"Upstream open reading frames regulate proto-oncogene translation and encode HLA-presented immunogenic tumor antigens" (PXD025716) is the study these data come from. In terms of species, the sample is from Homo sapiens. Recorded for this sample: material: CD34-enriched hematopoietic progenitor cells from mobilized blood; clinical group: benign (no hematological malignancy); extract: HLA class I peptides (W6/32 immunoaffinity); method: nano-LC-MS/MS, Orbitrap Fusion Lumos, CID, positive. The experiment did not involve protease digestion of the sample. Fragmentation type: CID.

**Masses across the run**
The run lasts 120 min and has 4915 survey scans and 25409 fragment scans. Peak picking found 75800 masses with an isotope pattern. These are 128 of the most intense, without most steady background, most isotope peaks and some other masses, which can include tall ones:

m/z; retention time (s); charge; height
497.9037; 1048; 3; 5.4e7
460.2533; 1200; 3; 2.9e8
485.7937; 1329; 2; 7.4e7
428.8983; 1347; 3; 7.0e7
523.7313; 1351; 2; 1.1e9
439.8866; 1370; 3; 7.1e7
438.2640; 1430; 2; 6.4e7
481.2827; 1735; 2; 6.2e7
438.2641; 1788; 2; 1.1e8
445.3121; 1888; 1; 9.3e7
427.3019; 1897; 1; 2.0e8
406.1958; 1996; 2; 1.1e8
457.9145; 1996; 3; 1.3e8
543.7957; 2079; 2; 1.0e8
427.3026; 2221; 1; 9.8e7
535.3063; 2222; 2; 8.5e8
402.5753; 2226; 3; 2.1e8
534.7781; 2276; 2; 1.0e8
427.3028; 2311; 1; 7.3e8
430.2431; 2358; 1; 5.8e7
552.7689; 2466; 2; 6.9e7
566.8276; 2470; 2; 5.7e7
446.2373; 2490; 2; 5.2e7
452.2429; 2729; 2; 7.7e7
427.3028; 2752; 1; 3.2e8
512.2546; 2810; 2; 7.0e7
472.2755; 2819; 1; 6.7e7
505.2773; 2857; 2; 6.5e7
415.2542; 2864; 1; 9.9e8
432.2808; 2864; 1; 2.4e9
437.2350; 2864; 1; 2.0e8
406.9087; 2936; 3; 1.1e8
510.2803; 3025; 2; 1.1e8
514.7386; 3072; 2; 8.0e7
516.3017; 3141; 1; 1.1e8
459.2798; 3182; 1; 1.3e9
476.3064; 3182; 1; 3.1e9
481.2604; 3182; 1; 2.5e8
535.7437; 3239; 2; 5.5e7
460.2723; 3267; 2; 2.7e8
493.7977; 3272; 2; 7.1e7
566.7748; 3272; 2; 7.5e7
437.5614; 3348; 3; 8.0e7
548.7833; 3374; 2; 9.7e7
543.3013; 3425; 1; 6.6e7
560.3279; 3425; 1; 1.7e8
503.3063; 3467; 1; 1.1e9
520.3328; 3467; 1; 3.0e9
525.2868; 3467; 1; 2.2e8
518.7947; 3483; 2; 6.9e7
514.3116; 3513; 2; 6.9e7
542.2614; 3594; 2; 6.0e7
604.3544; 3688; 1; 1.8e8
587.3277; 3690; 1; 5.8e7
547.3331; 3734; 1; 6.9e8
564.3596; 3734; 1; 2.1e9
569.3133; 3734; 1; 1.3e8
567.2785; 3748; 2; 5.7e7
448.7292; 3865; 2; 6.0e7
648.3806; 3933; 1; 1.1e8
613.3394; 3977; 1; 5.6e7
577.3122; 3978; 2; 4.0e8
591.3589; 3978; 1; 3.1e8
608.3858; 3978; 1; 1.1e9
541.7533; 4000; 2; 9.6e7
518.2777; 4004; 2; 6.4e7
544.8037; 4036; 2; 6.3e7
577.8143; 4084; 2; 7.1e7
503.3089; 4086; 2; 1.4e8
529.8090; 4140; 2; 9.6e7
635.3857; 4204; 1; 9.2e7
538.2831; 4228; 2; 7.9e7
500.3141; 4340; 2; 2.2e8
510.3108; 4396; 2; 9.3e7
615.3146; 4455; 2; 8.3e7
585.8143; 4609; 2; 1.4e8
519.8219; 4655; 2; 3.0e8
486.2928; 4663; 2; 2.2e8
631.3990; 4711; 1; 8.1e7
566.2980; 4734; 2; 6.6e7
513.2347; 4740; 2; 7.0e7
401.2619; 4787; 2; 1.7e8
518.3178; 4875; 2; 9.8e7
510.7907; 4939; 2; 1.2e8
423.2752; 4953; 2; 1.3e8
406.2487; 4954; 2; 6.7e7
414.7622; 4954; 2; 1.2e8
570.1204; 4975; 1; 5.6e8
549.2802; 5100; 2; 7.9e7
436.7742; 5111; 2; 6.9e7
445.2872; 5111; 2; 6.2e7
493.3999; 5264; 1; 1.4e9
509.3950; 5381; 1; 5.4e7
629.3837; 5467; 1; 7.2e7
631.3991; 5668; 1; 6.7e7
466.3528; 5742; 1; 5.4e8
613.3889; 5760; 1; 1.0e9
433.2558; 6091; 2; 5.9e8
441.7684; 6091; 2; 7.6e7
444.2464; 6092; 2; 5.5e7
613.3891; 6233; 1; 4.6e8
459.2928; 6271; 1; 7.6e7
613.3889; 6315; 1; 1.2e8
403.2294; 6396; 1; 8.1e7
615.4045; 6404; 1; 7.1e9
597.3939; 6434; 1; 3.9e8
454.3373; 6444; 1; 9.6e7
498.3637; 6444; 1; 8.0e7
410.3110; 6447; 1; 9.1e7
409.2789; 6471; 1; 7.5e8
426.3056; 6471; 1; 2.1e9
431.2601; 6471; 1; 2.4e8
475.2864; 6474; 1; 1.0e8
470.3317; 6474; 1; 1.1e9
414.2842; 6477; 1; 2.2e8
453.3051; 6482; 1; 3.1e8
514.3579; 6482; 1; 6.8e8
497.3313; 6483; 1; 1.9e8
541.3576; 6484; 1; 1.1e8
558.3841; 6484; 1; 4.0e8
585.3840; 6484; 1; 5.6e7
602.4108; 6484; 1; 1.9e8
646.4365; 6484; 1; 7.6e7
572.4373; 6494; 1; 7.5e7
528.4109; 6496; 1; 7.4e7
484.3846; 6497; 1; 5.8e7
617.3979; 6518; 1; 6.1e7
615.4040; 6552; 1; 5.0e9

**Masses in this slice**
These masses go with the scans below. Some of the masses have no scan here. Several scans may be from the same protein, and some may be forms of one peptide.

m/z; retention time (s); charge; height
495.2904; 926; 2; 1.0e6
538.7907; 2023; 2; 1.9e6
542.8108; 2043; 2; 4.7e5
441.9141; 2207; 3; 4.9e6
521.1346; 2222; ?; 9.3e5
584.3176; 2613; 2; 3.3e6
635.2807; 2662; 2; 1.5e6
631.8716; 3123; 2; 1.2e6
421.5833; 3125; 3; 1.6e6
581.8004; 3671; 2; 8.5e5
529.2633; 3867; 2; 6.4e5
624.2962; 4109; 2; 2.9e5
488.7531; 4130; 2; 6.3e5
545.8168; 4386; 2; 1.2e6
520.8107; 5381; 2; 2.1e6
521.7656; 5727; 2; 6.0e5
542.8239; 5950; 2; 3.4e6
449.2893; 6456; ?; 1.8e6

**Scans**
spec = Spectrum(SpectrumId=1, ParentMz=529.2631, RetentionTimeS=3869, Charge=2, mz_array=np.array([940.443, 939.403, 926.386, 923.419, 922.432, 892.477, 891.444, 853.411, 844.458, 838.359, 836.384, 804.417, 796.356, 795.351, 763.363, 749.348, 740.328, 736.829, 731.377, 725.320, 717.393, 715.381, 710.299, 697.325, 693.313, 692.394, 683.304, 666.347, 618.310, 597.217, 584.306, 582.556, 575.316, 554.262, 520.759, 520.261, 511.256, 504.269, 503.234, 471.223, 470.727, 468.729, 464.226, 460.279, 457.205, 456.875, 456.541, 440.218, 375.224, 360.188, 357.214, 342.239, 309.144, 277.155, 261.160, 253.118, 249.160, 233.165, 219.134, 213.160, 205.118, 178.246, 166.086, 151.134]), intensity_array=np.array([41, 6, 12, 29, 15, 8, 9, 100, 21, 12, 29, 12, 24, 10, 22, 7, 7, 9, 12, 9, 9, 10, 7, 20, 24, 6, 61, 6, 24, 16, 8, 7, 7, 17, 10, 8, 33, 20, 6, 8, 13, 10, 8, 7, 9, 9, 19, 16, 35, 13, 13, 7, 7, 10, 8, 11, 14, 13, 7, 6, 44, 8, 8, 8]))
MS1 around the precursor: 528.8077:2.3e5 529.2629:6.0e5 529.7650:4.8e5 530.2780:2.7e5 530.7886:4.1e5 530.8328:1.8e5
Proposed sequence: YLYNEGLSV, probability 0.99
Peak labels: b7 = 853.41, b5 = 683.30, y2 = 205.12, b8 = 940.44, y4 = 375.22, b8-NH3 = 923.42, b7-NH3 = 836.38, y6 = 618.31, y7-H2O = 763.36, y5 = 504.27, b4 = 554.26, b3 = 440.22, b8-H2O = 922.43, a2 = 249.16, y4-H2O = 357.21, b2 = 277.16, precursor-H2O++ M+1 = 520.76, precursor-H2O++ = 520.26, b6 = 740.33

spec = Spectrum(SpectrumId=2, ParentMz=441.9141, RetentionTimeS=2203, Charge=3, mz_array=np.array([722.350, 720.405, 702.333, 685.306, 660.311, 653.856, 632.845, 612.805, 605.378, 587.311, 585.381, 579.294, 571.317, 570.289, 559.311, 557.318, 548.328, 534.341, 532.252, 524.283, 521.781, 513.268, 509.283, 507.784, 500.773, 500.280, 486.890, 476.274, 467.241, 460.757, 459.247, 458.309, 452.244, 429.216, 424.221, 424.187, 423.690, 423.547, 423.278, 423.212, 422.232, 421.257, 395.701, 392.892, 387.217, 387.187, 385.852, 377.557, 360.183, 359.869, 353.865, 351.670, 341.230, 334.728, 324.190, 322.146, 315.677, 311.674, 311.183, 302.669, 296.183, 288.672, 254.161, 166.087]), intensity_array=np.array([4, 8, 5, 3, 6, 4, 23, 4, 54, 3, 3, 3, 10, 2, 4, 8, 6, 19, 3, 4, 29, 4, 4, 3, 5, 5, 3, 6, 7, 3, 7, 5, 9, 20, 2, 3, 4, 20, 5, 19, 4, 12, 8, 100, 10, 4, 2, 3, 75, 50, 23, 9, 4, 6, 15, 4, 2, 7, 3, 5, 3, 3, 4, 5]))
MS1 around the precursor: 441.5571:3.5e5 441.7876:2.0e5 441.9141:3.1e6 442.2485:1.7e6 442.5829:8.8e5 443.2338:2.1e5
Proposed sequence: RRYQDAIRVF, probability 0.99
Peak labels: b5++ = 360.18, y5 = 605.38, b8-NH3++ = 521.78, y4 = 534.34, y3 = 421.26, b9-NH3++ = 571.32, b5-NH3++ = 351.67, b7++ = 452.24, y6 = 720.41, b6++ = 395.70, b3-NH3 = 459.25, b3 = 476.27, b5-NH3 = 702.33, y1 = 166.09, b4++ = 302.67, b6-NH3++ = 387.19, int AIR = 341.23, b4-NH3 = 587.31, b2-NH3 = 296.18

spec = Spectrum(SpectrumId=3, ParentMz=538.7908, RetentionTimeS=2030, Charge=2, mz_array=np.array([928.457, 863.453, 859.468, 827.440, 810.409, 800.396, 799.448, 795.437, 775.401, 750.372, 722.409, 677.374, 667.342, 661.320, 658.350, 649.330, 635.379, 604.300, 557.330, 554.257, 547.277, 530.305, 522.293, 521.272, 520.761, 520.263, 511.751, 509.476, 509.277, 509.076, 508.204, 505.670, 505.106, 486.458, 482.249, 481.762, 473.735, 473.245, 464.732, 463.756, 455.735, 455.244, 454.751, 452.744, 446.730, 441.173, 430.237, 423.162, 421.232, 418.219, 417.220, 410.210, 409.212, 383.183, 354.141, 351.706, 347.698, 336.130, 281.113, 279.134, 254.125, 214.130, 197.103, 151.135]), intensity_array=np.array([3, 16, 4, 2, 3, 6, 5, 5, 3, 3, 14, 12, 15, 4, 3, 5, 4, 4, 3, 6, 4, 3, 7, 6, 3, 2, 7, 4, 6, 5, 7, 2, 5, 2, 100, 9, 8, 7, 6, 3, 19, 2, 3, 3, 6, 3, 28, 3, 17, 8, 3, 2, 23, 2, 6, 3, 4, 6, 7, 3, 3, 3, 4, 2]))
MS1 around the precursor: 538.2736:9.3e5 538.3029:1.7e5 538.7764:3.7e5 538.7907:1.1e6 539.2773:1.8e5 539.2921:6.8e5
Proposed sequence: GRWFGGRQI, probability 0.99
Peak labels: b7++ = 409.21, y7 = 863.45, y6 = 677.37, int FGGR = 418.22, b8++ = 473.25, b8-NH3++ = 464.73, b7-NH3 = 800.40, b2-NH3 = 197.10, b4 = 547.28, b6 = 661.32, b5 = 604.30, b8-NH3 = 928.46, b2 = 214.13, y5 = 530.31, b3-NH3 = 383.18

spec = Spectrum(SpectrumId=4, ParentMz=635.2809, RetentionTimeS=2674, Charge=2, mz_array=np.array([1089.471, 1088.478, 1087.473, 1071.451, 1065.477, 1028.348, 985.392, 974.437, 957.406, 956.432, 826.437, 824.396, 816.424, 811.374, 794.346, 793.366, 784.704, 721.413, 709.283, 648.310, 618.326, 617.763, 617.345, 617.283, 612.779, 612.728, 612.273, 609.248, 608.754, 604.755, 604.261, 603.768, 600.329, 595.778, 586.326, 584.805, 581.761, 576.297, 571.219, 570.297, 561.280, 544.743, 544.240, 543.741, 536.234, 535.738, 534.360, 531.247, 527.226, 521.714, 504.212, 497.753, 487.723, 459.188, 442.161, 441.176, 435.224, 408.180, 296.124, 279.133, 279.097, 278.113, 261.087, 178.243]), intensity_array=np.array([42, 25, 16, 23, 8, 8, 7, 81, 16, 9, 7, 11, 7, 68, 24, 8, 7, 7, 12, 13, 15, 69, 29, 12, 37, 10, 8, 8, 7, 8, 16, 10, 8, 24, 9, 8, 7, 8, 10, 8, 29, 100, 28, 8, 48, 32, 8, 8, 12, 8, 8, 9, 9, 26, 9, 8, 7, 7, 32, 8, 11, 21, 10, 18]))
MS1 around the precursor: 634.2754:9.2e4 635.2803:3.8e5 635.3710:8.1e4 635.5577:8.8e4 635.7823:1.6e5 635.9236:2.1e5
Proposed sequence: QRFESYYNY, probability 0.99
Peak labels: b8++ = 544.74, b7 = 974.44, b6 = 811.37, b8-NH3++ = 536.23, y2 = 296.12, b8-H2O++ = 535.74, b4 = 561.28, y3 = 459.19, b8 = 1088.48, b6-NH3 = 794.35, b8-NH3 = 1071.45, y2-H2O = 278.11, b7-NH3 = 957.41, b5 = 648.31, y5 = 709.28, y2-NH3 = 279.10, b7-H2O = 956.43, b7++ = 487.72, y3-NH3 = 442.16, y3-H2O = 441.18, b6-H2O = 793.37, y7 = 985.39

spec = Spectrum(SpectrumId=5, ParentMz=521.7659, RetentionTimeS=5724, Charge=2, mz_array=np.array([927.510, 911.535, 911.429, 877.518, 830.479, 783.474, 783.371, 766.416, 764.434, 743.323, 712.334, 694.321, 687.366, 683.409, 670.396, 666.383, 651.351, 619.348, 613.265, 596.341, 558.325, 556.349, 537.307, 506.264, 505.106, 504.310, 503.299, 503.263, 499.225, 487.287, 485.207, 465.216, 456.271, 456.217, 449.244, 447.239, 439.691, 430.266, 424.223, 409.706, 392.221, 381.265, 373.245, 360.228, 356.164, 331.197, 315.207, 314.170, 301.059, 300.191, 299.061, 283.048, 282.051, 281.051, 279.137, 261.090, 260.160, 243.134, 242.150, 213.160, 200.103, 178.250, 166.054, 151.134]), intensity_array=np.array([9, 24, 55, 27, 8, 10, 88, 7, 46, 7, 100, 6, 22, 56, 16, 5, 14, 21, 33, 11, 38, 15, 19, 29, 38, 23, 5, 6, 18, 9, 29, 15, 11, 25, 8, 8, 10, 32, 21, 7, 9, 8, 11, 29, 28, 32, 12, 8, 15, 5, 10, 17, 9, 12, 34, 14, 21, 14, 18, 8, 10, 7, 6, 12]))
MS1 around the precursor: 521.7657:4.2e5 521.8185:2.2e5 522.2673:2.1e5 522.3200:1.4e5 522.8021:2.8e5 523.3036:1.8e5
Proposed sequence: [Gln->pyro-Glu]-QLMEQVAQL, probability 0.99
Peak labels: b6 = 712.33, b7 = 783.37, b8 = 911.43, y5 = 558.33, b5 = 613.27, y3 = 331.20, y4 = 430.27, b4 = 485.21, b3 = 356.16, y6 = 687.37, y2 = 260.16, y2-H2O = 242.15, y2-NH3 = 243.13, y3-NH3 = 314.17, b6-H2O = 694.32
Apparently also in the isolation window: VLFPVNLQL, charge 2, m/z 521.82; its peaks: b2 = 213.16, b3 = 360.23, y3 = 373.25, y4 = 487.29, b5 = 556.35, b6 = 670.40, y6 = 683.41, b7 = 783.47, y7 = 830.48, b8 = 911.54

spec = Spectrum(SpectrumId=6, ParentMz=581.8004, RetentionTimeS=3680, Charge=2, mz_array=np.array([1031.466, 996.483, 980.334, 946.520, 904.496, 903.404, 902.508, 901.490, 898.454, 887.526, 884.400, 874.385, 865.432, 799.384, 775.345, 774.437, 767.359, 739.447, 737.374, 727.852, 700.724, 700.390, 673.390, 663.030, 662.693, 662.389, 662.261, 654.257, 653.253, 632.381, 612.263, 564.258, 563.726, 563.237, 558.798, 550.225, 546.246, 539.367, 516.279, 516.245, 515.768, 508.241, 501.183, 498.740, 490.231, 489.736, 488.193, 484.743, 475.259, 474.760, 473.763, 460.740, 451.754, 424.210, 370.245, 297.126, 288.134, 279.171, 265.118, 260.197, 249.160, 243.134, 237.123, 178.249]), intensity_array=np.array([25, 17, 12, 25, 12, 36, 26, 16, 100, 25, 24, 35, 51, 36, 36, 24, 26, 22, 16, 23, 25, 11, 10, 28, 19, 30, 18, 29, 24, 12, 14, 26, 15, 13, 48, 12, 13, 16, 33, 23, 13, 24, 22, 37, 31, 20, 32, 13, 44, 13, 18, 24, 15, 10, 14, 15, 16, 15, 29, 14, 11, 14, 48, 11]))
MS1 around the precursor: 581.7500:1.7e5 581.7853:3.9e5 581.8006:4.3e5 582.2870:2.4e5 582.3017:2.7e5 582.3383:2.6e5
Proposed sequence: SEWQMIQKL, probability 0.90
Peak labels: b6 = 775.35, b7 = 903.40, y7 = 946.52, y7++ = 473.76, b5 = 662.26, y2 = 260.20, y3-H2O = 370.25, y5 = 632.38

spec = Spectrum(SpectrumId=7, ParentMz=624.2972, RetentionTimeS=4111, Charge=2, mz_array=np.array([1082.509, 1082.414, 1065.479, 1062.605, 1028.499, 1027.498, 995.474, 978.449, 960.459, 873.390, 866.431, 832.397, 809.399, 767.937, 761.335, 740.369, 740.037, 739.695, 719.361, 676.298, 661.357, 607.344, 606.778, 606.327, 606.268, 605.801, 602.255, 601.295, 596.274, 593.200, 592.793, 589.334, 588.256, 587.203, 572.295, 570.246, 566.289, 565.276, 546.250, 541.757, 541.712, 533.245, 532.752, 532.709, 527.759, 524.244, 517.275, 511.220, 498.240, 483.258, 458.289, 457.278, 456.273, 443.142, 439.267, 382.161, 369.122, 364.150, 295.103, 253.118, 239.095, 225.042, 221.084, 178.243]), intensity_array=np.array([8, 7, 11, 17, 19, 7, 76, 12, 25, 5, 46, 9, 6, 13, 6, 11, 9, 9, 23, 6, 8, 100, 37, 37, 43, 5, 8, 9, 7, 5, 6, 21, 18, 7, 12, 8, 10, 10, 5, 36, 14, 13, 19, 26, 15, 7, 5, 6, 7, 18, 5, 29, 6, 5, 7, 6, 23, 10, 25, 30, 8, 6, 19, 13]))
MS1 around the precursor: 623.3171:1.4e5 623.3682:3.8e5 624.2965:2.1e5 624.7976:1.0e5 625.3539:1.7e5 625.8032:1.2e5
Proposed sequence: WTQRFFESF, probability 0.99
Peak labels: b7 = 995.47, b6 = 866.43, b8++ = 541.76, y2 = 253.12, y7 = 960.46, b5 = 719.36, b8-H2O++ = 532.75, b8-NH3++ = 533.25, b4 = 572.30, b7-NH3 = 978.45, b8-NH3 = 1065.48, y3-H2O = 364.15, y6 = 832.40, b8 = 1082.51, b7++ = 498.24, y3 = 382.16, y4-H2O = 511.22, y5 = 676.30

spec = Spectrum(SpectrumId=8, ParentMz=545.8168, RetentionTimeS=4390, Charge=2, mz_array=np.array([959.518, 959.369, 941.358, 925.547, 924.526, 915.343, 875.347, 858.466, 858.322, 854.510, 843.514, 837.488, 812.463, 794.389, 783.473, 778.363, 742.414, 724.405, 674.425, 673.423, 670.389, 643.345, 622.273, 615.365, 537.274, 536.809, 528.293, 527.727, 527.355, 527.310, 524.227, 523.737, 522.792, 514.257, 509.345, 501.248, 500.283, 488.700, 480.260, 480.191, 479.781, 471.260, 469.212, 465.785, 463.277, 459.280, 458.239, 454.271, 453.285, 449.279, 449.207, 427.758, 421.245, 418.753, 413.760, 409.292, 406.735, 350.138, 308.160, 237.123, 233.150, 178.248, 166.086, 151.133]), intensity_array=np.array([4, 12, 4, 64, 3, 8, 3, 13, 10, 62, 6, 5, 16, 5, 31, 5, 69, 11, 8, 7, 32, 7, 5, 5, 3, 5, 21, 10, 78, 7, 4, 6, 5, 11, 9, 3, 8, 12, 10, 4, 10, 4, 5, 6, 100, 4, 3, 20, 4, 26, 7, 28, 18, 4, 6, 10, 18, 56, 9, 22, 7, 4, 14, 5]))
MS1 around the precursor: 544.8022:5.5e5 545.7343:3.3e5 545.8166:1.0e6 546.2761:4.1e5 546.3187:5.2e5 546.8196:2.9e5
Proposed sequence: TRIEGLLAAF, probability 0.99
Peak labels: b9++ = 463.28, b9 = 925.55, b8 = 854.51, b6 = 670.39, b7 = 783.47, b8++ = 427.76, y2 = 237.12, b9-H2O++ = 454.27, y4 = 421.25, y1 = 166.09, y3 = 308.16, b4 = 500.28, precursor-H2O++ = 536.81, b8-NH3 = 837.49, b8-H2O++ = 418.75

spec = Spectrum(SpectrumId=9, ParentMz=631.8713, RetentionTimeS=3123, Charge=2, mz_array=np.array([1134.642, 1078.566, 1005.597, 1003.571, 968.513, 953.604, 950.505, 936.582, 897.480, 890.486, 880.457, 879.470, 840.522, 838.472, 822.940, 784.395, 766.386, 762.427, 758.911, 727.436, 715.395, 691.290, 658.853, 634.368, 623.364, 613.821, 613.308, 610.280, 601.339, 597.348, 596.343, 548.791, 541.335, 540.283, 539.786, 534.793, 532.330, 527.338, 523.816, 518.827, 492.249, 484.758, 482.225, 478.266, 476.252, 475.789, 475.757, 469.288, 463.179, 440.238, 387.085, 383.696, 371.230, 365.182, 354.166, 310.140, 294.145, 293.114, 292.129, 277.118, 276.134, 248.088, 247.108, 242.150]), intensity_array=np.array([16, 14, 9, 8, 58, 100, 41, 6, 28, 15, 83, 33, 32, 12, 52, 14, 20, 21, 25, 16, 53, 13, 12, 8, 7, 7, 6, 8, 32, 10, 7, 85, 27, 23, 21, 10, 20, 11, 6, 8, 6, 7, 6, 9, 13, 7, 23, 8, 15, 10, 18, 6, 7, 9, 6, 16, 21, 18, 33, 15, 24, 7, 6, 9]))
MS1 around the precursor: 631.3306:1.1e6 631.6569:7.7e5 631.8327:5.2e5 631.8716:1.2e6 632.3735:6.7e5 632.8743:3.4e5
Proposed sequence: KEIKDILIQY, probability 0.99
Peak labels: b8 = 953.60, y2-H2O = 292.13, b7 = 840.52, b9++ = 541.34, b9-H2O++ = 532.33, y2-NH3 = 293.11, y9 = 1134.64, b6 = 727.44, y2 = 310.14, y8 = 1005.60, b3 = 371.23, precursor-NH3++ = 623.36, b5-H2O = 596.34, b8-NH3 = 936.58
Apparently also in the isolation window: EEIQQRLAQF, charge 2, m/z 631.33; its peaks: y2 = 294.15, y3 = 365.18, y4 = 478.27, y5 = 634.37, y6 = 762.43, b6 = 784.40, y7 = 890.49, b7 = 897.48, b8 = 968.51, y8 = 1003.57

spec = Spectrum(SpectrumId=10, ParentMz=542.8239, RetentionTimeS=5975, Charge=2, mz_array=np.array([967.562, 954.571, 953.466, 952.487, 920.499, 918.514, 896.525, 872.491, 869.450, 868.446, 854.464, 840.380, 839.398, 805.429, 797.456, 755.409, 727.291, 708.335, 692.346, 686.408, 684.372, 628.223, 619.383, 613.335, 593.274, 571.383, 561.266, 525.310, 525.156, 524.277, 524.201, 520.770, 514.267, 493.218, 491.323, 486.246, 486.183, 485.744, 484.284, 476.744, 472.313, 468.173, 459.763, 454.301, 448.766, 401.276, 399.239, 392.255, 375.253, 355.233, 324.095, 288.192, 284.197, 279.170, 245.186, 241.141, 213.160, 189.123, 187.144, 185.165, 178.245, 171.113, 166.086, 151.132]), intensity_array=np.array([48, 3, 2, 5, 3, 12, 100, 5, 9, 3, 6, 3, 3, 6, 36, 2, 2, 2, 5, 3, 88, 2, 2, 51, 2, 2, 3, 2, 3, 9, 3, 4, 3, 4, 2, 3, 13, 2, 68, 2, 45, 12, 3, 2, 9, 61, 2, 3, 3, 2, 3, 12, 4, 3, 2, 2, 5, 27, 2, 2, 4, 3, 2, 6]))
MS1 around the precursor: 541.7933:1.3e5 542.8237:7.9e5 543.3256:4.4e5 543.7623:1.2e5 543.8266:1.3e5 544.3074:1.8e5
Proposed sequence: VLWDVALVAV, probability 0.99
Peak labels: b8 = 896.53, b6 = 684.37, y4 = 401.28, b5 = 613.34, b9 = 967.56, y5 = 472.31, b7 = 797.46, y2 = 189.12, y3 = 288.19, y8 = 872.49, b2 = 213.16, int VAL = 284.20, y2-H2O = 171.11, b4 = 514.27, y7 = 686.41, int ALVA = 355.23, b3 = 399.24, y6 = 571.38, a2 = 185.17

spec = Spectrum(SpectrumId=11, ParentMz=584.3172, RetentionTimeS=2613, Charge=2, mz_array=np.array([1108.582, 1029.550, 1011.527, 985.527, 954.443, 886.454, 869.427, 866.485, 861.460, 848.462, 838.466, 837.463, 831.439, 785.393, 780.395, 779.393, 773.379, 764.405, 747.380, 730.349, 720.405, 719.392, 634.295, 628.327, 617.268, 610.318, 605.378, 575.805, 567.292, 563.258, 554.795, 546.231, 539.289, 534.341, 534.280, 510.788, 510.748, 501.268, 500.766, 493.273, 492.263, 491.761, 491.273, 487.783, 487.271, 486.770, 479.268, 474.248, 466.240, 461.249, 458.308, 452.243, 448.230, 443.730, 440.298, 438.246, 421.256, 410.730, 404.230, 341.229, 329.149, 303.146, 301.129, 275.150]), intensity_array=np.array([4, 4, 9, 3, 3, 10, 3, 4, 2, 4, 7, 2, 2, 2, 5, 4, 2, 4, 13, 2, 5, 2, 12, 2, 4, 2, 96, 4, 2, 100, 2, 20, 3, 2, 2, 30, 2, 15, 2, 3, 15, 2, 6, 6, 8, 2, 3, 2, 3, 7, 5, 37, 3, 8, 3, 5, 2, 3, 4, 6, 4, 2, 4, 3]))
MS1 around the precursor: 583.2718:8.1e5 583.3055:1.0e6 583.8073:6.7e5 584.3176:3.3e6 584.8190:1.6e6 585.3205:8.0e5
Compared with scan 2, the neutral mass is about 156.10 Da lighter. Recurring here: scan 2's y3, y4, y5 and y6.
Proposed sequence: RYQDAIRVF, probability 0.99
Peak labels: b4 = 563.26, y5 = 605.38, b7++ = 452.24, b4-NH3 = 546.23, b6 = 747.38, b5 = 634.30, b7-NH3 = 886.45, y8 = 1011.53, b7-NH3++ = 443.73, int AIR = 341.23, y6 = 720.41, precursor-NH3++ = 575.81, y7 = 848.46, b5-NH3 = 617.27, y3-NH3 = 404.23, b8-NH3 = 985.53, b3 = 448.23, int AIRV = 440.30, y3 = 421.26, b6-NH3 = 730.35, y7-NH3 = 831.44, b2-NH3 = 303.15, y4 = 534.34

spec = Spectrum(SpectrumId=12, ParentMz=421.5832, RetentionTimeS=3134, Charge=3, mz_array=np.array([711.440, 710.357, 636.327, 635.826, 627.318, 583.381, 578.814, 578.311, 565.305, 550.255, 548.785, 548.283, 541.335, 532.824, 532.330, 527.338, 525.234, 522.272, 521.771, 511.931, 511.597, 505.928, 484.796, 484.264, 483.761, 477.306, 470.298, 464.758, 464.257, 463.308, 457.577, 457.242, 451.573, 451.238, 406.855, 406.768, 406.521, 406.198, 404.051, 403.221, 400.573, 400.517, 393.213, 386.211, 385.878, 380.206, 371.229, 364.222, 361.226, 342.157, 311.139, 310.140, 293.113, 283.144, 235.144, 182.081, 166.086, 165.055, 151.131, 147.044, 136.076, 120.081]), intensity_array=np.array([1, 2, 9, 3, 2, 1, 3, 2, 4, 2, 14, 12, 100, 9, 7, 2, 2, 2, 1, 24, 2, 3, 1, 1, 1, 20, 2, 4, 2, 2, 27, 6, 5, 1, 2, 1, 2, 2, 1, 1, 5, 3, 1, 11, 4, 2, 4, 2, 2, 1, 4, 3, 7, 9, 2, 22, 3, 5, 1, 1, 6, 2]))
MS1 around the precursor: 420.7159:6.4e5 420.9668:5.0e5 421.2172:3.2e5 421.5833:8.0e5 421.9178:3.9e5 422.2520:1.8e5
Same neutral mass as scan 9, in a different charge state and at about the same time. Shared peaks include scan 9's b3, b9++ and y2.
Proposed sequence: KEIKDILIQY, probability 0.90
Peak labels: b9++ = 541.34, y1 = 182.08, b8++ = 477.31, b9-NH3++ = 532.82, y2-NH3 = 293.11, b9-H2O++ = 532.33, imm(Y) = 136.08, b3 = 371.23, y2 = 310.14, b6++ = 364.22, y3-NH3 = 406.20, int IKDI = 470.30

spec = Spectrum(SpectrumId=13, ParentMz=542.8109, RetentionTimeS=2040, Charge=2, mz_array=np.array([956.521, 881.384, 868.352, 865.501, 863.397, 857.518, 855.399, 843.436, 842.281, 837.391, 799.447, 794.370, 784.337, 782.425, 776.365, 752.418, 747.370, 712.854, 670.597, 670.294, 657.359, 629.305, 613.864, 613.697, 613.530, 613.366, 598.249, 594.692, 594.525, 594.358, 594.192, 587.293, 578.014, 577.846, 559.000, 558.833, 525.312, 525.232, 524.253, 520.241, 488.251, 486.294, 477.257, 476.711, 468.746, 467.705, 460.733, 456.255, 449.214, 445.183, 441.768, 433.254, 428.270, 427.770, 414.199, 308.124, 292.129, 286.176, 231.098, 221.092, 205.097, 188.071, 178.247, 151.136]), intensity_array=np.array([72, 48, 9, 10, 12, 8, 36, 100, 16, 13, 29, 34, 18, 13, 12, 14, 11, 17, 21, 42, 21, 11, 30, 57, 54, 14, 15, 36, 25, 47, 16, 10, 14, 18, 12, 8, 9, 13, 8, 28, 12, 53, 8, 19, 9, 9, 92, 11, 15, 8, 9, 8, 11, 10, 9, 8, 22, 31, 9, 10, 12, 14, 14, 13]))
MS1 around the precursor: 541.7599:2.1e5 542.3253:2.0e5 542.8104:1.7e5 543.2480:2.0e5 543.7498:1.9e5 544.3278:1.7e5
Proposed sequence: KLWKENPGL, probability 0.99
Peak labels: y7 = 843.44, y8 = 956.52, y3 = 286.18, b6 = 799.45, y6 = 657.36, b6-NH3 = 782.43, b3 = 428.27, b8-NH3++ = 468.75

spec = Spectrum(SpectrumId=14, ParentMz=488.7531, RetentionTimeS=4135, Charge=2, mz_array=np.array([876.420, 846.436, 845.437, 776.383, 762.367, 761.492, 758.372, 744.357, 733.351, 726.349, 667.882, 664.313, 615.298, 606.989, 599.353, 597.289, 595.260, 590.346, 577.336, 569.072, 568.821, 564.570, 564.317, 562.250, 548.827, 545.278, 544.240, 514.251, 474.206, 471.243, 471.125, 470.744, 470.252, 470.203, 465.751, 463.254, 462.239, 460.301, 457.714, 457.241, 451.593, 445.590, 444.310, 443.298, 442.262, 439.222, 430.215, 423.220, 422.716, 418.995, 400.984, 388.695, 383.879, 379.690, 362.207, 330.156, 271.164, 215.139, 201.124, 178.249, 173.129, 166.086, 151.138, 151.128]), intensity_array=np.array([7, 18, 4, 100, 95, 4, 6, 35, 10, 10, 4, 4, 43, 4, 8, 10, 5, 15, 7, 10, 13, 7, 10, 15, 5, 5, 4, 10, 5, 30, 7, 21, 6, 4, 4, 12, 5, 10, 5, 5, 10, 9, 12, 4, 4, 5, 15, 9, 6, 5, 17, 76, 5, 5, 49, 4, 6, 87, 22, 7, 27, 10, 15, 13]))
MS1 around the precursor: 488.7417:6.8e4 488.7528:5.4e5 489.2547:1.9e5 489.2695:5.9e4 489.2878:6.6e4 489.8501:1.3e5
Proposed sequence: SLPDTTFPV, probability 0.99
Peak labels: y7 = 776.38, b7 = 762.37, y2 = 215.14, y3 = 362.21, b6 = 615.30, b7-H2O = 744.36, a2 = 173.13, b2 = 201.12, int PDTTF = 562.25, y4 = 463.25, b5 = 514.25, b6-H2O = 597.29, y7-H2O = 758.37

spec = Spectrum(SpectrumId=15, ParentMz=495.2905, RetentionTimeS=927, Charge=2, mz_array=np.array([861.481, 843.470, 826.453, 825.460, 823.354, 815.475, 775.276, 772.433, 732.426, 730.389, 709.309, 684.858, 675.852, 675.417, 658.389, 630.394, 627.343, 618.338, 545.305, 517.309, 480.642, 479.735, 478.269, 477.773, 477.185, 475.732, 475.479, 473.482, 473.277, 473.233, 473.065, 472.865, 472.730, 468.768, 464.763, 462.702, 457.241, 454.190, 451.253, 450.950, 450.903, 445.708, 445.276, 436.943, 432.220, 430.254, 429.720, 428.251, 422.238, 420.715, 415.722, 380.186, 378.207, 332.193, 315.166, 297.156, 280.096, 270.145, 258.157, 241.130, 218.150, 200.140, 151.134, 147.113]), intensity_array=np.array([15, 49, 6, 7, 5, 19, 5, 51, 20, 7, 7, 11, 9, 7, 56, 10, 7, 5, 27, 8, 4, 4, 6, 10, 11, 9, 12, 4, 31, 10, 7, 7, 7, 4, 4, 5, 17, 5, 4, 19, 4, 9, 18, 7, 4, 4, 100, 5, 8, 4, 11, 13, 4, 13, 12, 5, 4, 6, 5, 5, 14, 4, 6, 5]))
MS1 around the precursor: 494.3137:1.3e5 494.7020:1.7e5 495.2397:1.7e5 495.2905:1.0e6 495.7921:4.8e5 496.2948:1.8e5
Proposed sequence: TRSSILNAK, probability 0.99
Peak labels: b6 = 658.39, b7 = 772.43, b8 = 843.47, b5 = 545.31, y7 = 732.43, a8 = 815.48, y4 = 445.28, y2 = 218.15, y3 = 332.19, y3-NH3 = 315.17, a6 = 630.39, b8++ = 422.24, a5 = 517.31, b8-H2O = 825.46, y4-NH3 = 428.25, b2-NH3 = 241.13, b2 = 258.16, y1 = 147.11, y2-H2O = 200.14, b7-NH3++ = 378.21, b4 = 432.22

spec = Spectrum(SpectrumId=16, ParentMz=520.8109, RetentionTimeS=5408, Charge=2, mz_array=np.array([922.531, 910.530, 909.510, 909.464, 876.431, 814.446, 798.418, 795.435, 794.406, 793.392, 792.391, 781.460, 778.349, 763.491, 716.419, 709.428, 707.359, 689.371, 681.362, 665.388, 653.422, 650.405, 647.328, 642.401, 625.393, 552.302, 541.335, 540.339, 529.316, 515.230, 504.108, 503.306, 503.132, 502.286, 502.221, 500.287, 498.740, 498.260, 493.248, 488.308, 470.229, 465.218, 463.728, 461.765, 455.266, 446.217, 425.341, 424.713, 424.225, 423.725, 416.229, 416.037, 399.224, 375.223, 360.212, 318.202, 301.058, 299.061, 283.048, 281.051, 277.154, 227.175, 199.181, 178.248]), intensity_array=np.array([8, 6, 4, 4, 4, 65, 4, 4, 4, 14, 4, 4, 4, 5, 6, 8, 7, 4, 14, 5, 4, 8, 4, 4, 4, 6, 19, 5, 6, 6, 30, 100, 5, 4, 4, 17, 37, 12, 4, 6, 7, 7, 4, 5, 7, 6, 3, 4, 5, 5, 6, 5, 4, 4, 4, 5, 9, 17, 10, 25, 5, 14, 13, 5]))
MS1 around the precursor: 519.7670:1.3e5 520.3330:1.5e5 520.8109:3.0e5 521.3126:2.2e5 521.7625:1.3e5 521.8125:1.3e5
Proposed sequence: LLGDLLFHI, probability 0.99
Peak labels: y7 = 814.45, b2 = 227.18, a2 = 199.18, b8++ = 455.27, y3 = 416.23, y4 = 529.32, b6 = 625.39, b4 = 399.22, y5 = 642.40
Apparently also in the isolation window: ALFPAPLAQI, charge 2, m/z 520.81; its peaks: b5 = 500.29, y5 = 541.34, y7 = 709.43, b8 = 781.46

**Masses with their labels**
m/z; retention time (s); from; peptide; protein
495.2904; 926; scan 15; TRSSILNAK; MORC3
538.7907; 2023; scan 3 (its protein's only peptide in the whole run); GRWFGGRQI; HTATSF1 (rests on one peptide)
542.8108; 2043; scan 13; KLWKENPGL; GCN1
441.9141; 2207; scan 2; RRYQDAIRVF; EIF3L
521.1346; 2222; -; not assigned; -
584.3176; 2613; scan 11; RYQDAIRVF; EIF3L
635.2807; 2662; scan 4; QRFESYYNY; EIF3L
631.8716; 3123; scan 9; KEIKDILIQY; RPS16
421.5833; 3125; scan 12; KEIKDILIQY; RPS16
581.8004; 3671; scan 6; SEWQMIQKL; USP48
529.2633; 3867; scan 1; YLYNEGLSV; CCNF
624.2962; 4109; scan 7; WTQRFFESF; HBB (or a close relative)
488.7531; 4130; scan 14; SLPDTTFPV; OLFM4
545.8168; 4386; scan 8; TRIEGLLAAF; ARCN1
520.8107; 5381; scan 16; LLGDLLFHI; GCN1
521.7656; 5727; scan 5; [Gln->pyro-Glu]-QLMEQVAQL; DCTN1
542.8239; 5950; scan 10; VLWDVALVAV; GP9
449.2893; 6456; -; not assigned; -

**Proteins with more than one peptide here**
- Scans 2, 4 and 11: 3 peptides of Eukaryotic translation initiation factor 3 subunit L (EIF3L, Q9Y262). These scans cover residues 152-160 and 327-336 of its 564 residues.
- Scans 13 and 16: 2 peptides of Stalled ribosome sensor GCN1 (GCN1, Q92616). These scans cover residues 171-179 and 1838-1846 of its 2671 residues.